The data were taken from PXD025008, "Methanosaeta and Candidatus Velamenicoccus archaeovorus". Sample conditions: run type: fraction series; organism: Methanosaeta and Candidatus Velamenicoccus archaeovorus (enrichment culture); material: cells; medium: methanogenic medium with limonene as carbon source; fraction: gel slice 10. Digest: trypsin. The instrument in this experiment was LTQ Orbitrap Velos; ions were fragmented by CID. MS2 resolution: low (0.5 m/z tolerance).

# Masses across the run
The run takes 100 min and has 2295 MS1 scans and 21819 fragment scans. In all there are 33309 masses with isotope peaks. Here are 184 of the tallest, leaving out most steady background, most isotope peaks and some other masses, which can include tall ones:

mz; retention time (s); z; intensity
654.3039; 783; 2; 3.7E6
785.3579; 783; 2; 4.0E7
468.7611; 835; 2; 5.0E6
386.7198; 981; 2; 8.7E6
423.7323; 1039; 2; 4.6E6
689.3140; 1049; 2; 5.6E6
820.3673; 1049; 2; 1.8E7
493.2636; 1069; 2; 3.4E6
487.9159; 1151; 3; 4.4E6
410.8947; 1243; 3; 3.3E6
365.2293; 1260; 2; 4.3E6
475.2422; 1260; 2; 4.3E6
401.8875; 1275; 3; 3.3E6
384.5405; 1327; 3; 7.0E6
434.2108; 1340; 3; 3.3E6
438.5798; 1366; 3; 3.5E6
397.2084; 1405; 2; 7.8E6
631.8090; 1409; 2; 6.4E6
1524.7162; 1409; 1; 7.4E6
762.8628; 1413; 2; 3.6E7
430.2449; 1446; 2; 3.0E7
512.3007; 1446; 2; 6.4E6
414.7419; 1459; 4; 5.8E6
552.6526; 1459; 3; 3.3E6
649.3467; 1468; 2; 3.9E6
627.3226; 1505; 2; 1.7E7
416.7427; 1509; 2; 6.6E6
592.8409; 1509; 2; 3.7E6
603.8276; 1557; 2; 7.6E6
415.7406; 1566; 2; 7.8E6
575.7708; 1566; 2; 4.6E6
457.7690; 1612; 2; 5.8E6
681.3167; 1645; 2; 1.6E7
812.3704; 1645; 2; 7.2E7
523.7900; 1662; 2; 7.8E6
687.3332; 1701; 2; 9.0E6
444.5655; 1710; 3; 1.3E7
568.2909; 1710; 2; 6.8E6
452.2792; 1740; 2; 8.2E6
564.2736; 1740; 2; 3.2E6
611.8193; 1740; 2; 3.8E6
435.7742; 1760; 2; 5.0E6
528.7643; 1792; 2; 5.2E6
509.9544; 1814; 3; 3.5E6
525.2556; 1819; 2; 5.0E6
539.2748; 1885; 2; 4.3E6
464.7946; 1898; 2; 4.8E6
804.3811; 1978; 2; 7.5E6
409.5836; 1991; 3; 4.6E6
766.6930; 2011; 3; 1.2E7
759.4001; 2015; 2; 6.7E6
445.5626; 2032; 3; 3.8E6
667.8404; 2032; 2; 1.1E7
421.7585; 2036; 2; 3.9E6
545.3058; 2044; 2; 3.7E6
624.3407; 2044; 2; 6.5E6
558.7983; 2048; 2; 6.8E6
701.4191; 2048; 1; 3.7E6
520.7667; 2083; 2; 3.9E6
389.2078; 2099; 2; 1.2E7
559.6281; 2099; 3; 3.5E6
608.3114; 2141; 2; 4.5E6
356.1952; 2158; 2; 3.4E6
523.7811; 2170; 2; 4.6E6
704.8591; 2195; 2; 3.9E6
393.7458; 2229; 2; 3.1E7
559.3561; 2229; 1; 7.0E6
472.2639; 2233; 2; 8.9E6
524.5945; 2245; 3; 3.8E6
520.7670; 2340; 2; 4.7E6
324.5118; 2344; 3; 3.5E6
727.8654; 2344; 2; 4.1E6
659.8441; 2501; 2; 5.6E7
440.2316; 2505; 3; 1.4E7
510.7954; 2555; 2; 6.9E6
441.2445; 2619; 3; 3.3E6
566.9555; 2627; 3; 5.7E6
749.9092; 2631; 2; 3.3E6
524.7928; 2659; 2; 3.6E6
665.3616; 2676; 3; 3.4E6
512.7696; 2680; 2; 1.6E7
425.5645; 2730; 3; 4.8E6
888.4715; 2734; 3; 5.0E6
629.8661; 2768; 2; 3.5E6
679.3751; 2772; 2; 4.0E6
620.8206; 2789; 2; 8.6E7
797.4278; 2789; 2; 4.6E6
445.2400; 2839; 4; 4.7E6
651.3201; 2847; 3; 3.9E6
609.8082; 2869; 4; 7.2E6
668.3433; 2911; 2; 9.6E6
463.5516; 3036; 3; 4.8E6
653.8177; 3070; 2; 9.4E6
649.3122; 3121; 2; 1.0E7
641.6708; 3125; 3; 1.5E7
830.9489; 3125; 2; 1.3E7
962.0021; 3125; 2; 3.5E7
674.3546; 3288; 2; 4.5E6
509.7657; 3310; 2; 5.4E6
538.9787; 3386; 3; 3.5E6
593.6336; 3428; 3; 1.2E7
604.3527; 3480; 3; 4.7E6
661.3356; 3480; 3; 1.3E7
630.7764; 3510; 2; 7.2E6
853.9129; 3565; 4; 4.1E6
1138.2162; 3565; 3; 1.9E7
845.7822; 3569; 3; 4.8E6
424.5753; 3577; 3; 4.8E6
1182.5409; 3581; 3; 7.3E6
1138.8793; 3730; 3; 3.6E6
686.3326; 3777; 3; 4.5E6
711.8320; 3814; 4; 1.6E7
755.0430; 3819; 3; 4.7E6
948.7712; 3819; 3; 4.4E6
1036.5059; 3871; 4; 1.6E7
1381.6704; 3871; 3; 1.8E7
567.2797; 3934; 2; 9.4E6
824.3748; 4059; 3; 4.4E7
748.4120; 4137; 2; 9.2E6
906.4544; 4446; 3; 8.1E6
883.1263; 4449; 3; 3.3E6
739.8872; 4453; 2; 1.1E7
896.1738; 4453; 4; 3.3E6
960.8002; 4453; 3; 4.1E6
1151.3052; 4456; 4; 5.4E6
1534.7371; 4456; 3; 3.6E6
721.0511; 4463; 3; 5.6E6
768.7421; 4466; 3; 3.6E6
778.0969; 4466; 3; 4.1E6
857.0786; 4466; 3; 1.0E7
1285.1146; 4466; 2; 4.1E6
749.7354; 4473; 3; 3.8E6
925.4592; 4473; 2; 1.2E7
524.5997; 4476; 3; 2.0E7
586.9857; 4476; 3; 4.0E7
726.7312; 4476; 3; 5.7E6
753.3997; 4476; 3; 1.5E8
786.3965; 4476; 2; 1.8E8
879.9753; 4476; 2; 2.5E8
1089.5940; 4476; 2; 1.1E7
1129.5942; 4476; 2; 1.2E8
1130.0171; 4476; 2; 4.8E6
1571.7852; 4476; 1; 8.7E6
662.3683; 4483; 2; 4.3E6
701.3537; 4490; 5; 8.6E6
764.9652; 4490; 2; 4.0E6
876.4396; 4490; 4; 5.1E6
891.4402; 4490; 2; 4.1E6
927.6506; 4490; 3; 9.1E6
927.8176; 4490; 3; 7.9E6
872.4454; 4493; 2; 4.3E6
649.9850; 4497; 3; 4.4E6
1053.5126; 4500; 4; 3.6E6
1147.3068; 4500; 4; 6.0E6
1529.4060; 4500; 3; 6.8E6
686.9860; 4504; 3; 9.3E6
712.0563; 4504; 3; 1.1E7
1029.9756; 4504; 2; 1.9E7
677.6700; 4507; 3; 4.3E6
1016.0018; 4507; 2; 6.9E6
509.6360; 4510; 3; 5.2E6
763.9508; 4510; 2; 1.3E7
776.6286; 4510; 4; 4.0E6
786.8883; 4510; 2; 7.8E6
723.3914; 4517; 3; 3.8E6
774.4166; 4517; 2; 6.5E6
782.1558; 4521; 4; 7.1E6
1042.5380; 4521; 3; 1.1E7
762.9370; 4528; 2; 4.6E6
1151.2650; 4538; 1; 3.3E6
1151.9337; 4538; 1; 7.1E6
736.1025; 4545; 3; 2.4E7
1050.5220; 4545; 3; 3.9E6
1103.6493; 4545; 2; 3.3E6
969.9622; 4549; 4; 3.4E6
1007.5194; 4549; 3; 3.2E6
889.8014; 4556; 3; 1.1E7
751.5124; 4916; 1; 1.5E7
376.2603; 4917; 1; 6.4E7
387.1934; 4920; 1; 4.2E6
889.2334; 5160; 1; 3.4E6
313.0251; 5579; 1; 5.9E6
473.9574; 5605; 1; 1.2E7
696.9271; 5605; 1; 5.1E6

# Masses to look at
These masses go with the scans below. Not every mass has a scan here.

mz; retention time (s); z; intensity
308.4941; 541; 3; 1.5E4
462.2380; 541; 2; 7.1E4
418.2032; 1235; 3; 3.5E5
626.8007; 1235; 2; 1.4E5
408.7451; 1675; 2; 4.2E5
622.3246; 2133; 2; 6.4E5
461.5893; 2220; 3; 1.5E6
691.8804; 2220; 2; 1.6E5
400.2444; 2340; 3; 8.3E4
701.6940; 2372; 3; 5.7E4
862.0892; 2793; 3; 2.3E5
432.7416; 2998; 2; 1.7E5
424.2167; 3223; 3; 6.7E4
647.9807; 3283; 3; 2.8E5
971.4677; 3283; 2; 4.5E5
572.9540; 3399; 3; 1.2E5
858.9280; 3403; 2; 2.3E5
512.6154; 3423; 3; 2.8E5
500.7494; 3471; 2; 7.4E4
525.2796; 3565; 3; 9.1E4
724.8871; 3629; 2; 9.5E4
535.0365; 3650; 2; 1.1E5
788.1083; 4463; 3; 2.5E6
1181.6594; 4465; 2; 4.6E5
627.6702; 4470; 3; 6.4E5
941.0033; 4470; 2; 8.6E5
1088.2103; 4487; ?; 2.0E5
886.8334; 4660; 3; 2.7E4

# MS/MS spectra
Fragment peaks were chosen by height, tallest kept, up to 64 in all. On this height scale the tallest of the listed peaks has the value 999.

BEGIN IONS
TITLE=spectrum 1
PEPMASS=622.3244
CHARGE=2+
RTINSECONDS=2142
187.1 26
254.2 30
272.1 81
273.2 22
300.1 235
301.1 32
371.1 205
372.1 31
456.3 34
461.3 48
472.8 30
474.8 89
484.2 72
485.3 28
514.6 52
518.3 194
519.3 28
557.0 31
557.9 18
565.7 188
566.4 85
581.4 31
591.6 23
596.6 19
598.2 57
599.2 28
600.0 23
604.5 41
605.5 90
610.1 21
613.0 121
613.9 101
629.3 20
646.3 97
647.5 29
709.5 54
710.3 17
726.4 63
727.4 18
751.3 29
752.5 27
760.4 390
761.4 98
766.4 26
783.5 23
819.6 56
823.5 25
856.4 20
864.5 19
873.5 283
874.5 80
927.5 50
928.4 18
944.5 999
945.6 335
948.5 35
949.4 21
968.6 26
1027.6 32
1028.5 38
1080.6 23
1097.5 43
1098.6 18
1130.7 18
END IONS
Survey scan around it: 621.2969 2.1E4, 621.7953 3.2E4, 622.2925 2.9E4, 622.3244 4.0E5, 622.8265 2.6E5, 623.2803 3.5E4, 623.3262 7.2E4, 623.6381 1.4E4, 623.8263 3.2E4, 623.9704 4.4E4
Interpreted peaks:
272.1 → a2
300.1 → b2
371.1 → b3
372.1 → b3 13C
456.3 → a4
461.3 → y4
472.8 → y9^2
484.2 → b4
485.3 → b4 13C
518.3 → y5
519.3 → y5 13C
565.7 → y10^2
581.4 → b5-NH3
598.2 → b5
599.2 → b5 13C
629.3 → y6-NH3
646.3 → y6
647.5 → y6 13C
709.5 → b6-NH3
710.3 → b6-NH3 13C
726.4 → b6
727.4 → b6 13C
760.4 → y7
761.4 → y7 13C
766.4 → b7-NH3
783.5 → b7
823.5 → b8-NH3
856.4 → y8-NH3
873.5 → y8
874.5 → y8 13C
927.5 → y9-NH3
928.4 → y9-NH3 13C
944.5 → y9
945.6 → y9 13C
968.6 → b9
1080.6 → b10-NH3
1097.5 → b10
1098.6 → b10 13C
Peptide matches:
#1 IWALNQGGQEK [0.99]

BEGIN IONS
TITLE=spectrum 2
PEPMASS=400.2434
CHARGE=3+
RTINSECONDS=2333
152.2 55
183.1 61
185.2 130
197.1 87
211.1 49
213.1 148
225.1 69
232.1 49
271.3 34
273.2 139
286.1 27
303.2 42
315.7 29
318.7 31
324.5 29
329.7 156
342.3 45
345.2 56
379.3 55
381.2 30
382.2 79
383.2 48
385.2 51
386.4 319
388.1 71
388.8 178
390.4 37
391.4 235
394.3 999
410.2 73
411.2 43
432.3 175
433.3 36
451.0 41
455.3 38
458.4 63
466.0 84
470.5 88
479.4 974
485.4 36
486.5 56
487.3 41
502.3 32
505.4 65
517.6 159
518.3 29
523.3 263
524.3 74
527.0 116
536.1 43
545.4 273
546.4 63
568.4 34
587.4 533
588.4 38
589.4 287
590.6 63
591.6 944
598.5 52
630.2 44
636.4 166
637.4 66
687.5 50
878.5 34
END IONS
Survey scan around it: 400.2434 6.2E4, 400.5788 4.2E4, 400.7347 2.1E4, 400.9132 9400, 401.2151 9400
Interpreted peaks:
225.1 → b2-NH3
273.2 → y4^2
303.2 → y2
329.7 → y5^2
386.4 → y6^2
394.3 → prec-H2O^3
410.2 → b4-H2O
432.3 → y3
433.3 → y3 13C
451.0 → y7^2
470.5 → y8-H2O^2
479.4 → y8^2
523.3 → b5-H2O
524.3 → b5-H2O 13C
527.0 → b9^2 or y9-H2O^2
545.4 → y4
546.4 → y4 13C
636.4 → b6-H2O
Peptide matches:
#1 QLGELLIERK [0.99]

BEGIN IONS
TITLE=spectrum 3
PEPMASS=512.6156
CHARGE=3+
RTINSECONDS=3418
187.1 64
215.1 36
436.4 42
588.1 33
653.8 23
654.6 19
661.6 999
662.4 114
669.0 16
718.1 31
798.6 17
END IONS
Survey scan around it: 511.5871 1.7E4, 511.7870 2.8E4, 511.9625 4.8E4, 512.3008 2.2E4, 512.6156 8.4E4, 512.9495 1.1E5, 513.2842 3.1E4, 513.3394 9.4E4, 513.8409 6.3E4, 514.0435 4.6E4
Interpreted peaks:
187.1 → a2
215.1 → b2
588.1 → y10^2
661.6 → y11^2
718.1 → y12^2
Peptide matches:
#1 TLFENVKDLSEIK [0.90]

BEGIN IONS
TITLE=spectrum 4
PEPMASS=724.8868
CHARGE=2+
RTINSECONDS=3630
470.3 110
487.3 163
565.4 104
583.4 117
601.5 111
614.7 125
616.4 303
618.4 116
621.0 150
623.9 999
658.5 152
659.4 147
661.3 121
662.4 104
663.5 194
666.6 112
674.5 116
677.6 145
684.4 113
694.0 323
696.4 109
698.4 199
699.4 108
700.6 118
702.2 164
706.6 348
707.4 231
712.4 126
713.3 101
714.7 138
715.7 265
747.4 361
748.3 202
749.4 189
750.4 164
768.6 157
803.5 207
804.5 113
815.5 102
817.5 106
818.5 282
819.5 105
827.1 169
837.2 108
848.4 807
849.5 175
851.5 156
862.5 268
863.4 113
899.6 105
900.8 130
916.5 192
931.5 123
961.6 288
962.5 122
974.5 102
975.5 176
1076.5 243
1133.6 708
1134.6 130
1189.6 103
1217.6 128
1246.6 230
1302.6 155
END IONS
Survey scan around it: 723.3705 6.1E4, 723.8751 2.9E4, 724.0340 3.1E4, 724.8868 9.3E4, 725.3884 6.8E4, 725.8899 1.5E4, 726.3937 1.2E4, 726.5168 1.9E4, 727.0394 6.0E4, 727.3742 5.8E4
Interpreted peaks:
470.3 → b5-H2O or y4-NH3
487.3 → y4
583.4 → b6-H2O
616.4 → y5
623.9 → y11^2
674.5 → y12^2
684.4 → b7-H2O
747.4 → y6
748.3 → y6 13C
815.5 → b8-H2O
848.4 → y7
849.5 → y7 13C
961.6 → y8
1076.5 → y9
1133.6 → y10
1134.6 → y10 13C
1189.6 → b11
1246.6 → y11
1302.6 → b12
Peptide matches:
#1 TTIGDLTMEQVLK [0.99]

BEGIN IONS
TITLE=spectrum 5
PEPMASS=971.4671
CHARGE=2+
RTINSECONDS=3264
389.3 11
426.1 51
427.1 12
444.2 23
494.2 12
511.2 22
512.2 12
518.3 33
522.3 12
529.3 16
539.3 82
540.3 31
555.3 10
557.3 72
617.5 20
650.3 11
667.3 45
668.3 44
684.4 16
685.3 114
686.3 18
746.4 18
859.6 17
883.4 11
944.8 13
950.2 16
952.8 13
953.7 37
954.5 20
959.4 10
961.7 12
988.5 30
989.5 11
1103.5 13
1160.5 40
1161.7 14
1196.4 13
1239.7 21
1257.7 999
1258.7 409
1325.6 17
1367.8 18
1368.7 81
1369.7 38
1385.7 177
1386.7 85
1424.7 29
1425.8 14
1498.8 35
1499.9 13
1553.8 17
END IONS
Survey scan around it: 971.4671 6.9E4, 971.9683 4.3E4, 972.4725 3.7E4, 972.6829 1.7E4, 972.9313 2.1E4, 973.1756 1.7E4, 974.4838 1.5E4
Interpreted peaks:
389.3 → y3
426.1 → b4-H2O
444.2 → b4
518.3 → y4
539.3 → b5-H2O
557.3 → b5
667.3 → b6-H2O
685.3 → b6
686.3 → b6 13C
746.4 → y6
988.5 → y8
989.5 → y8 13C
1160.5 → y10
1161.7 → y10 13C
1239.7 → y11-H2O
1257.7 → y11
1258.7 → y11 13C
1325.6 → b12
1368.7 → y12-NH3
1369.7 → y12-NH3 13C
1385.7 → y12
1386.7 → y12 13C
1424.7 → b13
1425.8 → b13 13C
1498.8 → y13
1499.9 → y13 13C
Peptide matches:
#1 EADQIQPGDELEVELEK [0.99]

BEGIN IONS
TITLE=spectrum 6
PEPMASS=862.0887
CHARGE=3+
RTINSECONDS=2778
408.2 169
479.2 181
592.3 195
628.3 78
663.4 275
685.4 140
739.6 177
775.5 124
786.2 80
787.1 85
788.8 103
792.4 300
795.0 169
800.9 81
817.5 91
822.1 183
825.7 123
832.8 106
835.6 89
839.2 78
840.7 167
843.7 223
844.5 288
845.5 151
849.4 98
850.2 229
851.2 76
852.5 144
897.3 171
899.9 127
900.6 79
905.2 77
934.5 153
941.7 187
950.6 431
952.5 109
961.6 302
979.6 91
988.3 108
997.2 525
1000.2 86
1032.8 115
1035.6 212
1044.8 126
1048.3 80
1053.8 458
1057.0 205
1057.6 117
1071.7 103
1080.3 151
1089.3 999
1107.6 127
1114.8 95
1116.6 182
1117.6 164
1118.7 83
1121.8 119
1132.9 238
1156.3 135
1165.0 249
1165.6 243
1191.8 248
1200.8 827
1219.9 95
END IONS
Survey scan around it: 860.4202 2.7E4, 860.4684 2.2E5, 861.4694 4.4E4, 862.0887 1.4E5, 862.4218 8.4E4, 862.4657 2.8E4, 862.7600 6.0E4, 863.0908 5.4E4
Interpreted peaks:
408.2 → y3
479.2 → y4
592.3 → y5
663.4 → y6
685.4 → b7
739.6 → y14^2
775.5 → b15^2
792.4 → y7
849.4 → y16^2
897.3 → b18^2
899.9 → y17^2
934.5 → y9
950.6 → y18^2
952.5 → b19-H2O^2
961.6 → b19^2
997.2 → b20^2
1000.2 → y19^2
1035.6 → y10
1048.3 → y20-H2O^2
1053.8 → b21^2
1057.0 → y20^2
1080.3 → b22-H2O^2
1089.3 → b22^2
1107.6 → b11
1121.8 → y21^2
1132.9 → b23^2
1200.8 → y23^2
1219.9 → b24^2
Peptide matches:
#1 AIASENVTTGYKQGETAAEAIASC[Propionamide]K [0.99]

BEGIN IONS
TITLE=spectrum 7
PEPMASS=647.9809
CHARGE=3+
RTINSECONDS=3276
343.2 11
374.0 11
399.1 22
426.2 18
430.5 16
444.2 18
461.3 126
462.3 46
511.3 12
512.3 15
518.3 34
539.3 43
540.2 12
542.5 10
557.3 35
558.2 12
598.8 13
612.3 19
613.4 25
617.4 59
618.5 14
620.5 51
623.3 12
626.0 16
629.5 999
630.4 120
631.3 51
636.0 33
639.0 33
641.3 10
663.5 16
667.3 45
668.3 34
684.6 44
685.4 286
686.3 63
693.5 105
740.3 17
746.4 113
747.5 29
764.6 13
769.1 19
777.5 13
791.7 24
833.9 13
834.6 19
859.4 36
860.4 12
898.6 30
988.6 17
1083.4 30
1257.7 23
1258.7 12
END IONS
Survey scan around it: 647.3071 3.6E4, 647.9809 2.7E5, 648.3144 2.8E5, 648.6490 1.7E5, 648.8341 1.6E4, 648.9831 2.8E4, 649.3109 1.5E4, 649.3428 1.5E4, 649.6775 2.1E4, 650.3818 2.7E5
Same neutral mass as scan 5, at another charge and at about the same time. Shared peaks include that scan's b5, b6, y4, y6 and y11.
Interpreted peaks:
518.3 → y4
539.3 → b5-H2O
540.2 → b5-H2O 13C
557.3 → b5
558.2 → b5 13C
617.4 → y5
618.5 → y5 13C
620.5 → y11-H2O^2
629.5 → y11^2
667.3 → b6-H2O
685.4 → b6
686.3 → b6 13C
693.5 → y12^2
746.4 → y6
747.5 → y6 13C
859.4 → y7
860.4 → y7 13C
1083.4 → b10
1257.7 → y11
1258.7 → y11 13C
Peptide matches:
#1 EADQIQPGDELEVELEK [0.99]

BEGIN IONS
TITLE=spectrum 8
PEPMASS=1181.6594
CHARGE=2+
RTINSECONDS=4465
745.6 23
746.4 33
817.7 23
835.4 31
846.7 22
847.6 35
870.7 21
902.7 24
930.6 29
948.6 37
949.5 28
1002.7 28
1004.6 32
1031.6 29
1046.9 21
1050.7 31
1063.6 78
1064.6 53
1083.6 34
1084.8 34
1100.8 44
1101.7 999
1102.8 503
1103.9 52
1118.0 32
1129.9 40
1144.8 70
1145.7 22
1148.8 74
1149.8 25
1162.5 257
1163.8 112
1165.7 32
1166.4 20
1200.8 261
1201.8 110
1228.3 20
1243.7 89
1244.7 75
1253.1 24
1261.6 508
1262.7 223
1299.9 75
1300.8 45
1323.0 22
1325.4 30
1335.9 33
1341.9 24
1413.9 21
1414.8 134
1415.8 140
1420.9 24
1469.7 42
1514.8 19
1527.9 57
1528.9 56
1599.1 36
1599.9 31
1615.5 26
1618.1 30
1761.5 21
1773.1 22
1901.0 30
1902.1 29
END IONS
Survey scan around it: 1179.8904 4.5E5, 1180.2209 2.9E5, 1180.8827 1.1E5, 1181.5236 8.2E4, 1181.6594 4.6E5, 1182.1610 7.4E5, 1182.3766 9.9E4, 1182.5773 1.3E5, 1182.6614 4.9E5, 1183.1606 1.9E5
Interpreted peaks:
745.6 → y7
746.4 → b7-H2O
835.4 → b8
846.7 → y8
948.6 → b9
949.5 → b9 13C
1004.6 → y10
1063.6 → b10
1064.6 → b10 13C
1083.6 → y11-H2O
1101.7 → y11
1102.8 → y11 13C
1162.5 → b11
1200.8 → y12
1201.8 → y12 13C
1243.7 → b12-H2O
1244.7 → b12-H2O 13C
1261.6 → b12
1262.7 → b12 13C
1299.9 → y13
1300.8 → y13 13C
1414.8 → y14
1415.8 → b14
1527.9 → y15
1528.9 → y15 13C
1599.1 → y16
1773.1 → y18
1901.0 → b19
1902.1 → b19 13C
Peptide matches:
#1 IFITDSSALDVVPGTTGLITTIK [0.99]

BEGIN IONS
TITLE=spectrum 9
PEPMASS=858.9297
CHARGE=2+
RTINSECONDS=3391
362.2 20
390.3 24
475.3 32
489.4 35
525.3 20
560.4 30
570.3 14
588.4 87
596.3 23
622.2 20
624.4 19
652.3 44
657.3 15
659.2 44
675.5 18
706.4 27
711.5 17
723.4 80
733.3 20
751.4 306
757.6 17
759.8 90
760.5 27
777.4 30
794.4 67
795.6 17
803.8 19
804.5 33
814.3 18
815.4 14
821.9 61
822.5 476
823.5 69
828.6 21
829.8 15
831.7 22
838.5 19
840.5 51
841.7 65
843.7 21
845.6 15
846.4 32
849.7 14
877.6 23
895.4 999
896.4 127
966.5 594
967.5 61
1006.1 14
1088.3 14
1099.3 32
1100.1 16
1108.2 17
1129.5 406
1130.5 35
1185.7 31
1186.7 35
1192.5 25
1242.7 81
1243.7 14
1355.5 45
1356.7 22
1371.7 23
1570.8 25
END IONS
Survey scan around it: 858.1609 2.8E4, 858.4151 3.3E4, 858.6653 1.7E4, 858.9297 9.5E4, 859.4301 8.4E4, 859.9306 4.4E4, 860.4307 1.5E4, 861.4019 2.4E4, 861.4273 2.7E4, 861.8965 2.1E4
Interpreted peaks:
362.2 → y3
475.3 → b4
525.3 → y4
560.4 → a5
588.4 → b5
596.3 → y5
723.4 → a6
751.4 → b6
759.8 → y13^2
794.4 → a7
804.5 → b7-H2O
822.5 → b7
823.5 → b7 13C
877.6 → y8-H2O
895.4 → y8
896.4 → y8 13C
966.5 → y9
967.5 → y9 13C
1129.5 → y10
1130.5 → y10 13C
1192.5 → b11
1242.7 → y11
1243.7 → y11 13C
1355.5 → b12
1356.7 → b12 13C
1371.7 → y12
1570.8 → b14
Peptide matches:
#1 VVFELYAPSDAYSQK [0.99]

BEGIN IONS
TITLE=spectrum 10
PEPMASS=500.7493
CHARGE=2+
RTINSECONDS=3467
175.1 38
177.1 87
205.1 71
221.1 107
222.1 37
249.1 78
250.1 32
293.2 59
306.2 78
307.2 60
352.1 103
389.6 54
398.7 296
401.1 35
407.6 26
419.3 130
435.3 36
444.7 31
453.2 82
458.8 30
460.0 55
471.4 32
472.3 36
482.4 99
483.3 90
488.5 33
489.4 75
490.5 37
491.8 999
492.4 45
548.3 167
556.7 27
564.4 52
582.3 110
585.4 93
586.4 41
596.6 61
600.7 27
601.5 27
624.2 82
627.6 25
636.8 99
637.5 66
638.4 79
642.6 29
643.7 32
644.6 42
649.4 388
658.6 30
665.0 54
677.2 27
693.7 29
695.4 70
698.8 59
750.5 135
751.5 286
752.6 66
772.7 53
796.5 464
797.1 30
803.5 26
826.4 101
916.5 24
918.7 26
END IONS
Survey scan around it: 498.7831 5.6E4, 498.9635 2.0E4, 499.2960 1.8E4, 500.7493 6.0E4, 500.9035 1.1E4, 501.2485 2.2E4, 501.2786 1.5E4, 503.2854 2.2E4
Interpreted peaks:
175.1 → y1
177.1 → a2
205.1 → b2
306.2 → y2
352.1 → b3
398.7 → y6^2
419.3 → y3
435.3 → b4-H2O
453.2 → b4
472.3 → y7^2
491.8 → prec-H2O^2
548.3 → y4
582.3 → b5
649.4 → y5
695.4 → b6
796.5 → y6
826.4 → b7
Peptide matches:
#1 GFFTEIMR [0.99]

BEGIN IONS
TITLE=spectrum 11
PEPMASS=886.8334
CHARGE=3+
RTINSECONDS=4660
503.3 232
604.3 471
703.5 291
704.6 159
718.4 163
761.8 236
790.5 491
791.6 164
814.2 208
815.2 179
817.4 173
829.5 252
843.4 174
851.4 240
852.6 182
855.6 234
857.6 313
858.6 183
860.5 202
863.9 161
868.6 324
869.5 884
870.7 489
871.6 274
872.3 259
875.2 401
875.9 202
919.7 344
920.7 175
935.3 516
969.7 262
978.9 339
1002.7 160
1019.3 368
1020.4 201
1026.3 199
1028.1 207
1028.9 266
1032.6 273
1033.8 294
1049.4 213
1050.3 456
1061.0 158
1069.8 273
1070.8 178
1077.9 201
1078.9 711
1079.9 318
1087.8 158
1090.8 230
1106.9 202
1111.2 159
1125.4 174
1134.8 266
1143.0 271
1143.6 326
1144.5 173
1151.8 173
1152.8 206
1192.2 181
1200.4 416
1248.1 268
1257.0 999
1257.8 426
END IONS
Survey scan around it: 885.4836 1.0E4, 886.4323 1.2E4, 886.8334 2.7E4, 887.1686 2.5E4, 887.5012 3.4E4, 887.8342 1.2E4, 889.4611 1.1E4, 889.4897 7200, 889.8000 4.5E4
Interpreted peaks:
503.3 → y4
604.3 → y5
703.5 → y6
704.6 → y6 13C
790.5 → y7
791.6 → y7 13C
814.2 → b15^2
919.7 → y8
920.7 → y8 13C
935.3 → b17^2
969.7 → b9 or b18-H2O^2
978.9 → b18^2
1019.3 → b19-H2O^2
1028.1 → b19^2
1032.6 → y9
1050.3 → y19^2
1069.8 → b20-H2O^2
1078.9 → b20^2
1106.9 → y20^2
1200.4 → b22^2
1257.0 → b23^2
Peptide matches:
#1 FLDALKLPAASILC[Propionamide]VLESVTENIK [0.99]

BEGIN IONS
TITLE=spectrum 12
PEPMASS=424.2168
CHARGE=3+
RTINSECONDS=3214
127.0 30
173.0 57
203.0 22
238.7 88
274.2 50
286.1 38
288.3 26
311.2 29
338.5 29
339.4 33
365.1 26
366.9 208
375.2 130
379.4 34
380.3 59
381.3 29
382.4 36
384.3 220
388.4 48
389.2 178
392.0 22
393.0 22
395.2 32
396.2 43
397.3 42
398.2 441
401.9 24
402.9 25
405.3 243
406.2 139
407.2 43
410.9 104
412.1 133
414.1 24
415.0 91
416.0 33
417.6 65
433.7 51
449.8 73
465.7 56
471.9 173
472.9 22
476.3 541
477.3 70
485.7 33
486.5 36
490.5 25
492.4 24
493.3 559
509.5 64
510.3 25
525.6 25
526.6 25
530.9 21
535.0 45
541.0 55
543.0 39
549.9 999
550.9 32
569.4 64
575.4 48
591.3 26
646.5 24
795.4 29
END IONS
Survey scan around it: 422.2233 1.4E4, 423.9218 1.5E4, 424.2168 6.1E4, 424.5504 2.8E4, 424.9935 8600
Interpreted peaks:
173.0 → b2
238.7 → y4^2
274.2 → y2
286.1 → b3
389.2 → b7-H2O^2
398.2 → b7^2
405.3 → y3
449.8 → y7^2
476.3 → y4
477.3 → y4 13C
493.3 → y8^2
549.9 → y9^2
575.4 → y5
795.4 → b7
Peptide matches:
#1 GDLSHWVAMVR [0.99]

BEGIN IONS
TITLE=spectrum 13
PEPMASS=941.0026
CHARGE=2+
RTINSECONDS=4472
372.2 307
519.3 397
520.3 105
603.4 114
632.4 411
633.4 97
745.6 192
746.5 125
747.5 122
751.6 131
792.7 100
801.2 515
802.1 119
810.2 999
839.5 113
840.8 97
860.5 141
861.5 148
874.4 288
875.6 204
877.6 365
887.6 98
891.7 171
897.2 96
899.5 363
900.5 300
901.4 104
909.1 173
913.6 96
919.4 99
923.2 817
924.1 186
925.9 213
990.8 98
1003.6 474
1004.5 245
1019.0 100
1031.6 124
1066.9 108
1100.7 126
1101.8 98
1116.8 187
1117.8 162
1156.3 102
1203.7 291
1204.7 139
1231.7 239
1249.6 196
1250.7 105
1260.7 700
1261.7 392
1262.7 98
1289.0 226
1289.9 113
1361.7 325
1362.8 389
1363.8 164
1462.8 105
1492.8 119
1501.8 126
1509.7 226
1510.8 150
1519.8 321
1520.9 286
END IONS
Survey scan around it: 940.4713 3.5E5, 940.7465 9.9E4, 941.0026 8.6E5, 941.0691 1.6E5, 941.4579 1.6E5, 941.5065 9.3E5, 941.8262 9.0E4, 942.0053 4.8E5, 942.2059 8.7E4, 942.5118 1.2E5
Interpreted peaks:
372.2 → y4
519.3 → y5
520.3 → b5
632.4 → y6
633.4 → y6 13C
745.6 → y7
810.2 → y16^2
860.5 → b9-H2O
891.7 → y17^2
1003.6 → y9
1004.5 → y9 13C
1116.8 → y10
1117.8 → y10 13C
1203.7 → y11
1204.7 → y11 13C
1231.7 → b12-H2O
1249.6 → b12
1250.7 → b12 13C
1260.7 → y12
1261.7 → y12 13C
1361.7 → y13
1362.8 → b13
1363.8 → b13 13C
1462.8 → y14
1501.8 → y15-H2O
1509.7 → b14
1510.8 → b14 13C
1519.8 → y15
1520.9 → y15 13C
Peptide matches:
#1 VYVGTTGSLEEILFGPAK [0.99]

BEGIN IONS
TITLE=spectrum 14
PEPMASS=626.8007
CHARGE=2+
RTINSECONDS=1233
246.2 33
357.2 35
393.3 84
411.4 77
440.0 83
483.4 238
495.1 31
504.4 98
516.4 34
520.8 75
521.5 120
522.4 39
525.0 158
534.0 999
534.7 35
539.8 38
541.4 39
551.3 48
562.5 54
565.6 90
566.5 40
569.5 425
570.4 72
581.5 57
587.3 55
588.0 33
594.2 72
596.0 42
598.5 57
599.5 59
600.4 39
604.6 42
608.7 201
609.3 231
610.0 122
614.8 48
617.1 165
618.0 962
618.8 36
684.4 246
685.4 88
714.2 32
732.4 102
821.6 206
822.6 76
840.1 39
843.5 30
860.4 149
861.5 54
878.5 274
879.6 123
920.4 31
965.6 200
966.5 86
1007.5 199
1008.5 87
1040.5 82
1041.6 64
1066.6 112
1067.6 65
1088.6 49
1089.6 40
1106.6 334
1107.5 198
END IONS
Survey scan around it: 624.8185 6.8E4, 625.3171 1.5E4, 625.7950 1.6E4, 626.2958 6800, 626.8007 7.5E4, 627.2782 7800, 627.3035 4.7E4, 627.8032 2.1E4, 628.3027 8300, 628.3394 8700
Interpreted peaks:
246.2 → y2
357.2 → b4-H2O
393.3 → y3
411.4 → y6^2
440.0 → y7^2
483.4 → y8^2
504.4 → y4-NH3 or b9^2
521.5 → y4
522.4 → y4 13C
525.0 → y9-H2O^2
534.0 → y9^2
541.4 → a6
551.3 → b6-H2O
569.5 → b6
570.4 → b6 13C
598.5 → y10^2
618.0 → prec-H2O^2
684.4 → y5
685.4 → y5 13C
732.4 → b7
821.6 → y6
822.6 → y6 13C
843.5 → b8-NH3
860.4 → b8
878.5 → y7
879.6 → y7 13C
965.6 → y8
966.5 → y8 13C
1007.5 → b9
1008.5 → b9 13C
1066.6 → y9
1067.6 → y9 13C
1088.6 → b10-H2O
1106.6 → b10
1107.5 → b10 13C
Peptide matches:
#1 GETSGHYQFVK [0.99]

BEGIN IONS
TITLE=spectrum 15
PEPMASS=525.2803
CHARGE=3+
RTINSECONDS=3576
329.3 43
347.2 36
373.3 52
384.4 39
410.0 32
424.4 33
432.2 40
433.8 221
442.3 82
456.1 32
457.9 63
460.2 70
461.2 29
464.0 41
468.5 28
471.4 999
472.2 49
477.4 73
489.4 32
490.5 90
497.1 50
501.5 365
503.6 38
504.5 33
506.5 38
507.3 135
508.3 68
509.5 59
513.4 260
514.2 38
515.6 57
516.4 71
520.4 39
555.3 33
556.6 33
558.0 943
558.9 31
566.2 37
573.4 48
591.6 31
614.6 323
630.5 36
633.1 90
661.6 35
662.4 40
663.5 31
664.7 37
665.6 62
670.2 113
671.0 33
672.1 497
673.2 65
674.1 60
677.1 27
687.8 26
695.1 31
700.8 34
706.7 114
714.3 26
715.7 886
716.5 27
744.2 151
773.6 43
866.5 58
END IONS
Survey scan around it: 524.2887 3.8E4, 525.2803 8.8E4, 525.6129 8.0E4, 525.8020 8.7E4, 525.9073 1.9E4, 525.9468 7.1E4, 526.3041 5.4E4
Interpreted peaks:
347.2 → b4
442.3 → b5-H2O
460.2 → b5
461.2 → b5 13C
490.5 → y14-H2O^3
501.5 → y9^2
558.0 → y10^2
573.4 → b6
614.6 → y11^2
630.5 → y6
672.1 → y12^2
706.7 → y13-H2O^2
715.7 → y13^2
744.2 → y14^2
Peptide matches:
#1 SGSDIISFHIEALGK [0.99]

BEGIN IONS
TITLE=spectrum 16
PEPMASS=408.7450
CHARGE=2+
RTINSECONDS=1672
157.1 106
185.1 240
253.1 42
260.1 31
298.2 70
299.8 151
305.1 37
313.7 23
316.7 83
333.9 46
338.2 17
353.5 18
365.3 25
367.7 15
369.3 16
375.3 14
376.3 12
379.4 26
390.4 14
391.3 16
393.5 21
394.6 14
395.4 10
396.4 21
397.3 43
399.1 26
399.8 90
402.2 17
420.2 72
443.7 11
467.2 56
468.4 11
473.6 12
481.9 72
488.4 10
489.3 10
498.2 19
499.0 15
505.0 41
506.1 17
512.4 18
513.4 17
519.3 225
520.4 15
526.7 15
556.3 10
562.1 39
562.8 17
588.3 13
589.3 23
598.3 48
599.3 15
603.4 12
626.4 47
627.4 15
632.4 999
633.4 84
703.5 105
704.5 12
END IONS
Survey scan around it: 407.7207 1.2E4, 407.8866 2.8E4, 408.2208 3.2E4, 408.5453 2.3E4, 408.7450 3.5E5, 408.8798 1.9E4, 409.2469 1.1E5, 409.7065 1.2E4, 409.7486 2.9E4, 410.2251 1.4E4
Interpreted peaks:
157.1 → a2
185.1 → b2
260.1 → y5^2
298.2 → b3
305.1 → y3
316.7 → y6^2
379.4 → b4-H2O
397.3 → b4
399.8 → prec-H2O^2
420.2 → y4
519.3 → y5
520.4 → y5 13C
632.4 → y6
633.4 → y6 13C
703.5 → y7
704.5 → y7 13C
Peptide matches:
#1 LALVDASK [0.99]

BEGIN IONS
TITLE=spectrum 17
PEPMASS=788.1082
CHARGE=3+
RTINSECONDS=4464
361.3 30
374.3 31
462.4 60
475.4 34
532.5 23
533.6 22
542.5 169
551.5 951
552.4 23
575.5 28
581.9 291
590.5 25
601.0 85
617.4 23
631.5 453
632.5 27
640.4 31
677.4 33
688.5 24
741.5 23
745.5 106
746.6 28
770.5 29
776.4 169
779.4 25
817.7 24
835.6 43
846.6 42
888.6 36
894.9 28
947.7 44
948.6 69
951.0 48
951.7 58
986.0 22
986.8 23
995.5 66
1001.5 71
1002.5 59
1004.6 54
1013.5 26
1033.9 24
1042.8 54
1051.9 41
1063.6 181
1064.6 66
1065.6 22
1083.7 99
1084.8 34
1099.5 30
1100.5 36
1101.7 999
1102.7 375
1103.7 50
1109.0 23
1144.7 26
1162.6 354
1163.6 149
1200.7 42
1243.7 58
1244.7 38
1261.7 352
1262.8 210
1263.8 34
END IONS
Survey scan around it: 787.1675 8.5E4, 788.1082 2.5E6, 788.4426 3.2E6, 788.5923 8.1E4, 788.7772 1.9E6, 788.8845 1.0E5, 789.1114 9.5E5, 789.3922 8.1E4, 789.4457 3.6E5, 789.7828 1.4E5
Same neutral mass as scan 8, at another charge and at about the same time. The peaks in common include that scan's b10, b11, b12, y7, y8, y10, y11 and y12.
Interpreted peaks:
361.3 → y3
374.3 → b3
462.4 → y4
475.4 → b4
542.5 → y11-H2O^2
551.5 → y11^2
575.5 → y5
581.9 → b11^2
590.5 → b5
601.0 → y12^2
631.5 → b12^2
677.4 → b6
688.5 → y6
745.5 → y7
746.6 → y7 13C
846.6 → y8
947.7 → y9
948.6 → b9
1001.5 → b20^2
1004.6 → y10
1063.6 → b10
1064.6 → b10 13C
1083.7 → y11-H2O
1084.8 → y11-H2O 13C
1101.7 → y11
1102.7 → y11 13C
1144.7 → b11-H2O
1162.6 → b11
1163.6 → b11 13C
1200.7 → y12
1243.7 → b12-H2O
1244.7 → b12-H2O 13C
1261.7 → b12
1262.8 → b12 13C
Peptide matches:
#1 IFITDSSALDVVPGTTGLITTIK [0.99]

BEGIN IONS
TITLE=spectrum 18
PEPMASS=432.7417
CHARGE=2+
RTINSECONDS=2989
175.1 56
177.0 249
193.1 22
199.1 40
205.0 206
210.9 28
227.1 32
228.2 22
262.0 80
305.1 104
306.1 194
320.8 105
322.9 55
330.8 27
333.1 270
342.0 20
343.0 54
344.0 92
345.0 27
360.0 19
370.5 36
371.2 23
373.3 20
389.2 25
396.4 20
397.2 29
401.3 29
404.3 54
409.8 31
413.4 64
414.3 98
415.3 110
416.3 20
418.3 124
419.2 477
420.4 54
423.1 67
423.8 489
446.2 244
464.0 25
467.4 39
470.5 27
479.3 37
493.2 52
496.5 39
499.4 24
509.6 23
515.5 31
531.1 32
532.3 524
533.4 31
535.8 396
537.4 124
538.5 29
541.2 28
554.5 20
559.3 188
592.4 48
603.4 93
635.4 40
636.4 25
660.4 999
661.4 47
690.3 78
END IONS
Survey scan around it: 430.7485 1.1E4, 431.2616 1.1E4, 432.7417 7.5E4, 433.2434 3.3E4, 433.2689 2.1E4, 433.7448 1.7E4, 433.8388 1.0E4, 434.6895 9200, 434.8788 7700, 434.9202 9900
Interpreted peaks:
175.1 → y1
177.0 → a2
205.0 → b2
262.0 → b3
305.1 → a4
306.1 → y2
333.1 → b4
418.3 → a5
419.2 → y3
420.4 → y3 13C
423.8 → prec-H2O^2
446.2 → b5
532.3 → y4
533.4 → y4 13C
559.3 → b6
603.4 → y5
660.4 → y6
661.4 → y6 13C
690.3 → b7
Peptide matches:
#1 GFGALLMR [0.99]

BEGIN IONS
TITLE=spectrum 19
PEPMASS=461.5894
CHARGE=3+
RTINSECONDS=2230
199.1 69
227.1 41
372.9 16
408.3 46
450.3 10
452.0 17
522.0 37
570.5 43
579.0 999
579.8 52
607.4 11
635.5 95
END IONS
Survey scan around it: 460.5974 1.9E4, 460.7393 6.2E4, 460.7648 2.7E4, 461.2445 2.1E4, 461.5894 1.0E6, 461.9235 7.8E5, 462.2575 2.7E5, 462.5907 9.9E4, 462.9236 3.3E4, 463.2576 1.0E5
Interpreted peaks:
199.1 → a2
227.1 → b2
522.0 → y9^2
579.0 → y10^2
607.4 → y5
635.5 → y11^2
Peptide matches:
#1 LINNIAHGEVFR [0.99]

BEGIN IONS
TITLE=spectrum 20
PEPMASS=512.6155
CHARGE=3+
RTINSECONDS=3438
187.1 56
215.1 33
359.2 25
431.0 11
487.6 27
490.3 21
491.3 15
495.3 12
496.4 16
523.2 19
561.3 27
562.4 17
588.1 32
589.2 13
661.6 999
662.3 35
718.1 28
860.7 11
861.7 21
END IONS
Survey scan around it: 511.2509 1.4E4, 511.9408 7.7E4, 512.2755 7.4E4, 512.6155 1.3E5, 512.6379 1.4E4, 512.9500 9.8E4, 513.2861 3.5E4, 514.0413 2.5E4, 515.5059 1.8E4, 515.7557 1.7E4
Same precursor as scan 3 and at about the same time. Recurring here: scan 3's b2, y11^2 and y12^2.
Interpreted peaks:
187.1 → a2
215.1 → b2
661.6 → y11^2
718.1 → y12^2
Peptide matches:
#1 TLFENVKDLSEIK [0.90]

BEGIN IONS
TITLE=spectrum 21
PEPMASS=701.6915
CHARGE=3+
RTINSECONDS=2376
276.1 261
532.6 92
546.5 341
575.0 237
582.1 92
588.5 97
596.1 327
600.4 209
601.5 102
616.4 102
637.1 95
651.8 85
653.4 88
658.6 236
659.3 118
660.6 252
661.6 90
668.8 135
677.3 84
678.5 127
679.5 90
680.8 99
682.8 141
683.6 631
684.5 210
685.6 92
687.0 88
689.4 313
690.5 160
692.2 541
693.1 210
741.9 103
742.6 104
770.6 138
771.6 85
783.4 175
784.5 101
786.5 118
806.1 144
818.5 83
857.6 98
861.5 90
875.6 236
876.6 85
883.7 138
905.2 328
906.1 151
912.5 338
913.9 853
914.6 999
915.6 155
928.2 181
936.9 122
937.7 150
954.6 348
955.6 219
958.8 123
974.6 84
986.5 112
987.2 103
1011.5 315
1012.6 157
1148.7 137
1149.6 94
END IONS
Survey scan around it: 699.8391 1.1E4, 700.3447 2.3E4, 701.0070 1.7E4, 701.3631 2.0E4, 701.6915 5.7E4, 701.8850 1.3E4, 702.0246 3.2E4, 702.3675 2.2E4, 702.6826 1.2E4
Interpreted peaks:
276.1 → y2
546.5 → b10^2
575.0 → y9^2
596.1 → b11^2
660.6 → b12^2
741.9 → b13^2
770.6 → b7
771.6 → b7 13C
783.4 → y6
784.5 → y6 13C
806.1 → b14^2
883.7 → b8
905.2 → b16-H2O^2
912.5 → y7
913.9 → b16^2
954.6 → b9
955.6 → b9 13C
987.2 → y17^2
1011.5 → y8
1012.6 → y8 13C
1148.7 → y9
1149.6 → y9 13C
Peptide matches:
#1 ERGVTINIAHVEYQTDTR isolated at M+1 [0.99]

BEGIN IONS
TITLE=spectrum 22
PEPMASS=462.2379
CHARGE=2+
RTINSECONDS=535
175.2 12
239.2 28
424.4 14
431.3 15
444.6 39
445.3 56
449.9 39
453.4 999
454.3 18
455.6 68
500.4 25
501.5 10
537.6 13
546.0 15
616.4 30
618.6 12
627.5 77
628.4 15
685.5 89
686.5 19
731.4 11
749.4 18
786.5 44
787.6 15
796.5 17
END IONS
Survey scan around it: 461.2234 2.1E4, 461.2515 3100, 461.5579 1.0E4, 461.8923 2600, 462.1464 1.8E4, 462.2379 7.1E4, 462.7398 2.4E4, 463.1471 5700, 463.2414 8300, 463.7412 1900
Interpreted peaks:
175.2 → y1
239.2 → b2
453.4 → prec-H2O^2
500.4 → y4
501.5 → y4 13C
616.4 → b6-H2O
685.5 → y6
686.5 → y6 13C
731.4 → b7-H2O
749.4 → b7
786.5 → y7
787.6 → y7 13C
Peptide matches:
#1 HTGQPLDR [0.99]

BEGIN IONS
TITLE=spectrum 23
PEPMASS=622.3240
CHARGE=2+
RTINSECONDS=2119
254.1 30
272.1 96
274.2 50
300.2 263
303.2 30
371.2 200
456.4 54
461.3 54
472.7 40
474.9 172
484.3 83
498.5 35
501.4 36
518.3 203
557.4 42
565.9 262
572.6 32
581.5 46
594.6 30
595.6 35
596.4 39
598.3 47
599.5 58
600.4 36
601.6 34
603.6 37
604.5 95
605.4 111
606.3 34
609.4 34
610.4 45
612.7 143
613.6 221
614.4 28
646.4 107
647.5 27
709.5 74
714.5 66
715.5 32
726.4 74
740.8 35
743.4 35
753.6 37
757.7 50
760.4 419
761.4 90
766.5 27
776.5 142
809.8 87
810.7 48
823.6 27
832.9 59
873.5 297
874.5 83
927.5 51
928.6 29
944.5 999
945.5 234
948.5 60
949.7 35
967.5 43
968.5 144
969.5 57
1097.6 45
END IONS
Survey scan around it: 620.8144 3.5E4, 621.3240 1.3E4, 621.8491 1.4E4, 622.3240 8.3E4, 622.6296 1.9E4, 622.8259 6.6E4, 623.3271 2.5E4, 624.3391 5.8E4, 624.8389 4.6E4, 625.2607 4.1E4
Same precursor as scan 1 and at about the same time. Recurring here: that scan's b10, y4, y5, y6, y7, y8, y9 and y10^2.
Interpreted peaks:
272.1 → a2
300.2 → b2
371.2 → b3
456.4 → a4
461.3 → y4
484.3 → b4
518.3 → y5
565.9 → y10^2
598.3 → b5
613.6 → prec-H2O^2
646.4 → y6
647.5 → y6 13C
709.5 → b6-NH3
726.4 → b6
743.4 → y7-NH3
760.4 → y7
761.4 → y7 13C
873.5 → y8
874.5 → y8 13C
927.5 → y9-NH3
928.6 → y9-NH3 13C
944.5 → y9
945.5 → y9 13C
968.5 → b9
969.5 → b9 13C
1097.6 → b10
Peptide matches:
#1 IWALNQGGQEK [0.99]

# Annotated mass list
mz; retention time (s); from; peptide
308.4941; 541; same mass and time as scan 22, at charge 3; HTGQPLDR
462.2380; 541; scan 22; HTGQPLDR
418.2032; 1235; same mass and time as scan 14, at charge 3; GETSGHYQFVK
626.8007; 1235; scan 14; GETSGHYQFVK
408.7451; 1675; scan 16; LALVDASK
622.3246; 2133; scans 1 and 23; IWALNQGGQEK
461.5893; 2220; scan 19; LINNIAHGEVFR
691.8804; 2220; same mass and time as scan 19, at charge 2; LINNIAHGEVFR
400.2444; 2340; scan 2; QLGELLIERK
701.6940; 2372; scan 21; ERGVTINIAHVEYQTDTR isolated at M+1
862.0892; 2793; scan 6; AIASENVTTGYKQGETAAEAIASC[Propionamide]K
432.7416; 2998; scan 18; GFGALLMR
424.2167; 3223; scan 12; GDLSHWVAMVR
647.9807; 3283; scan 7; EADQIQPGDELEVELEK
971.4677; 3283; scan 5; EADQIQPGDELEVELEK
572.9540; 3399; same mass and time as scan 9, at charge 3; VVFELYAPSDAYSQK
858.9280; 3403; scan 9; VVFELYAPSDAYSQK
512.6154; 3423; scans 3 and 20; TLFENVKDLSEIK
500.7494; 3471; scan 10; GFFTEIMR
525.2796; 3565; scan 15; SGSDIISFHIEALGK
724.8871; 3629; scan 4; TTIGDLTMEQVLK
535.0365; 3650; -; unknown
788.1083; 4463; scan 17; IFITDSSALDVVPGTTGLITTIK
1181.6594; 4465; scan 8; IFITDSSALDVVPGTTGLITTIK
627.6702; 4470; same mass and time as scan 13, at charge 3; VYVGTTGSLEEILFGPAK
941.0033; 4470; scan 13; VYVGTTGSLEEILFGPAK
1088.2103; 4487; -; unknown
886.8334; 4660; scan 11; FLDALKLPAASILC[Propionamide]VLESVTENIK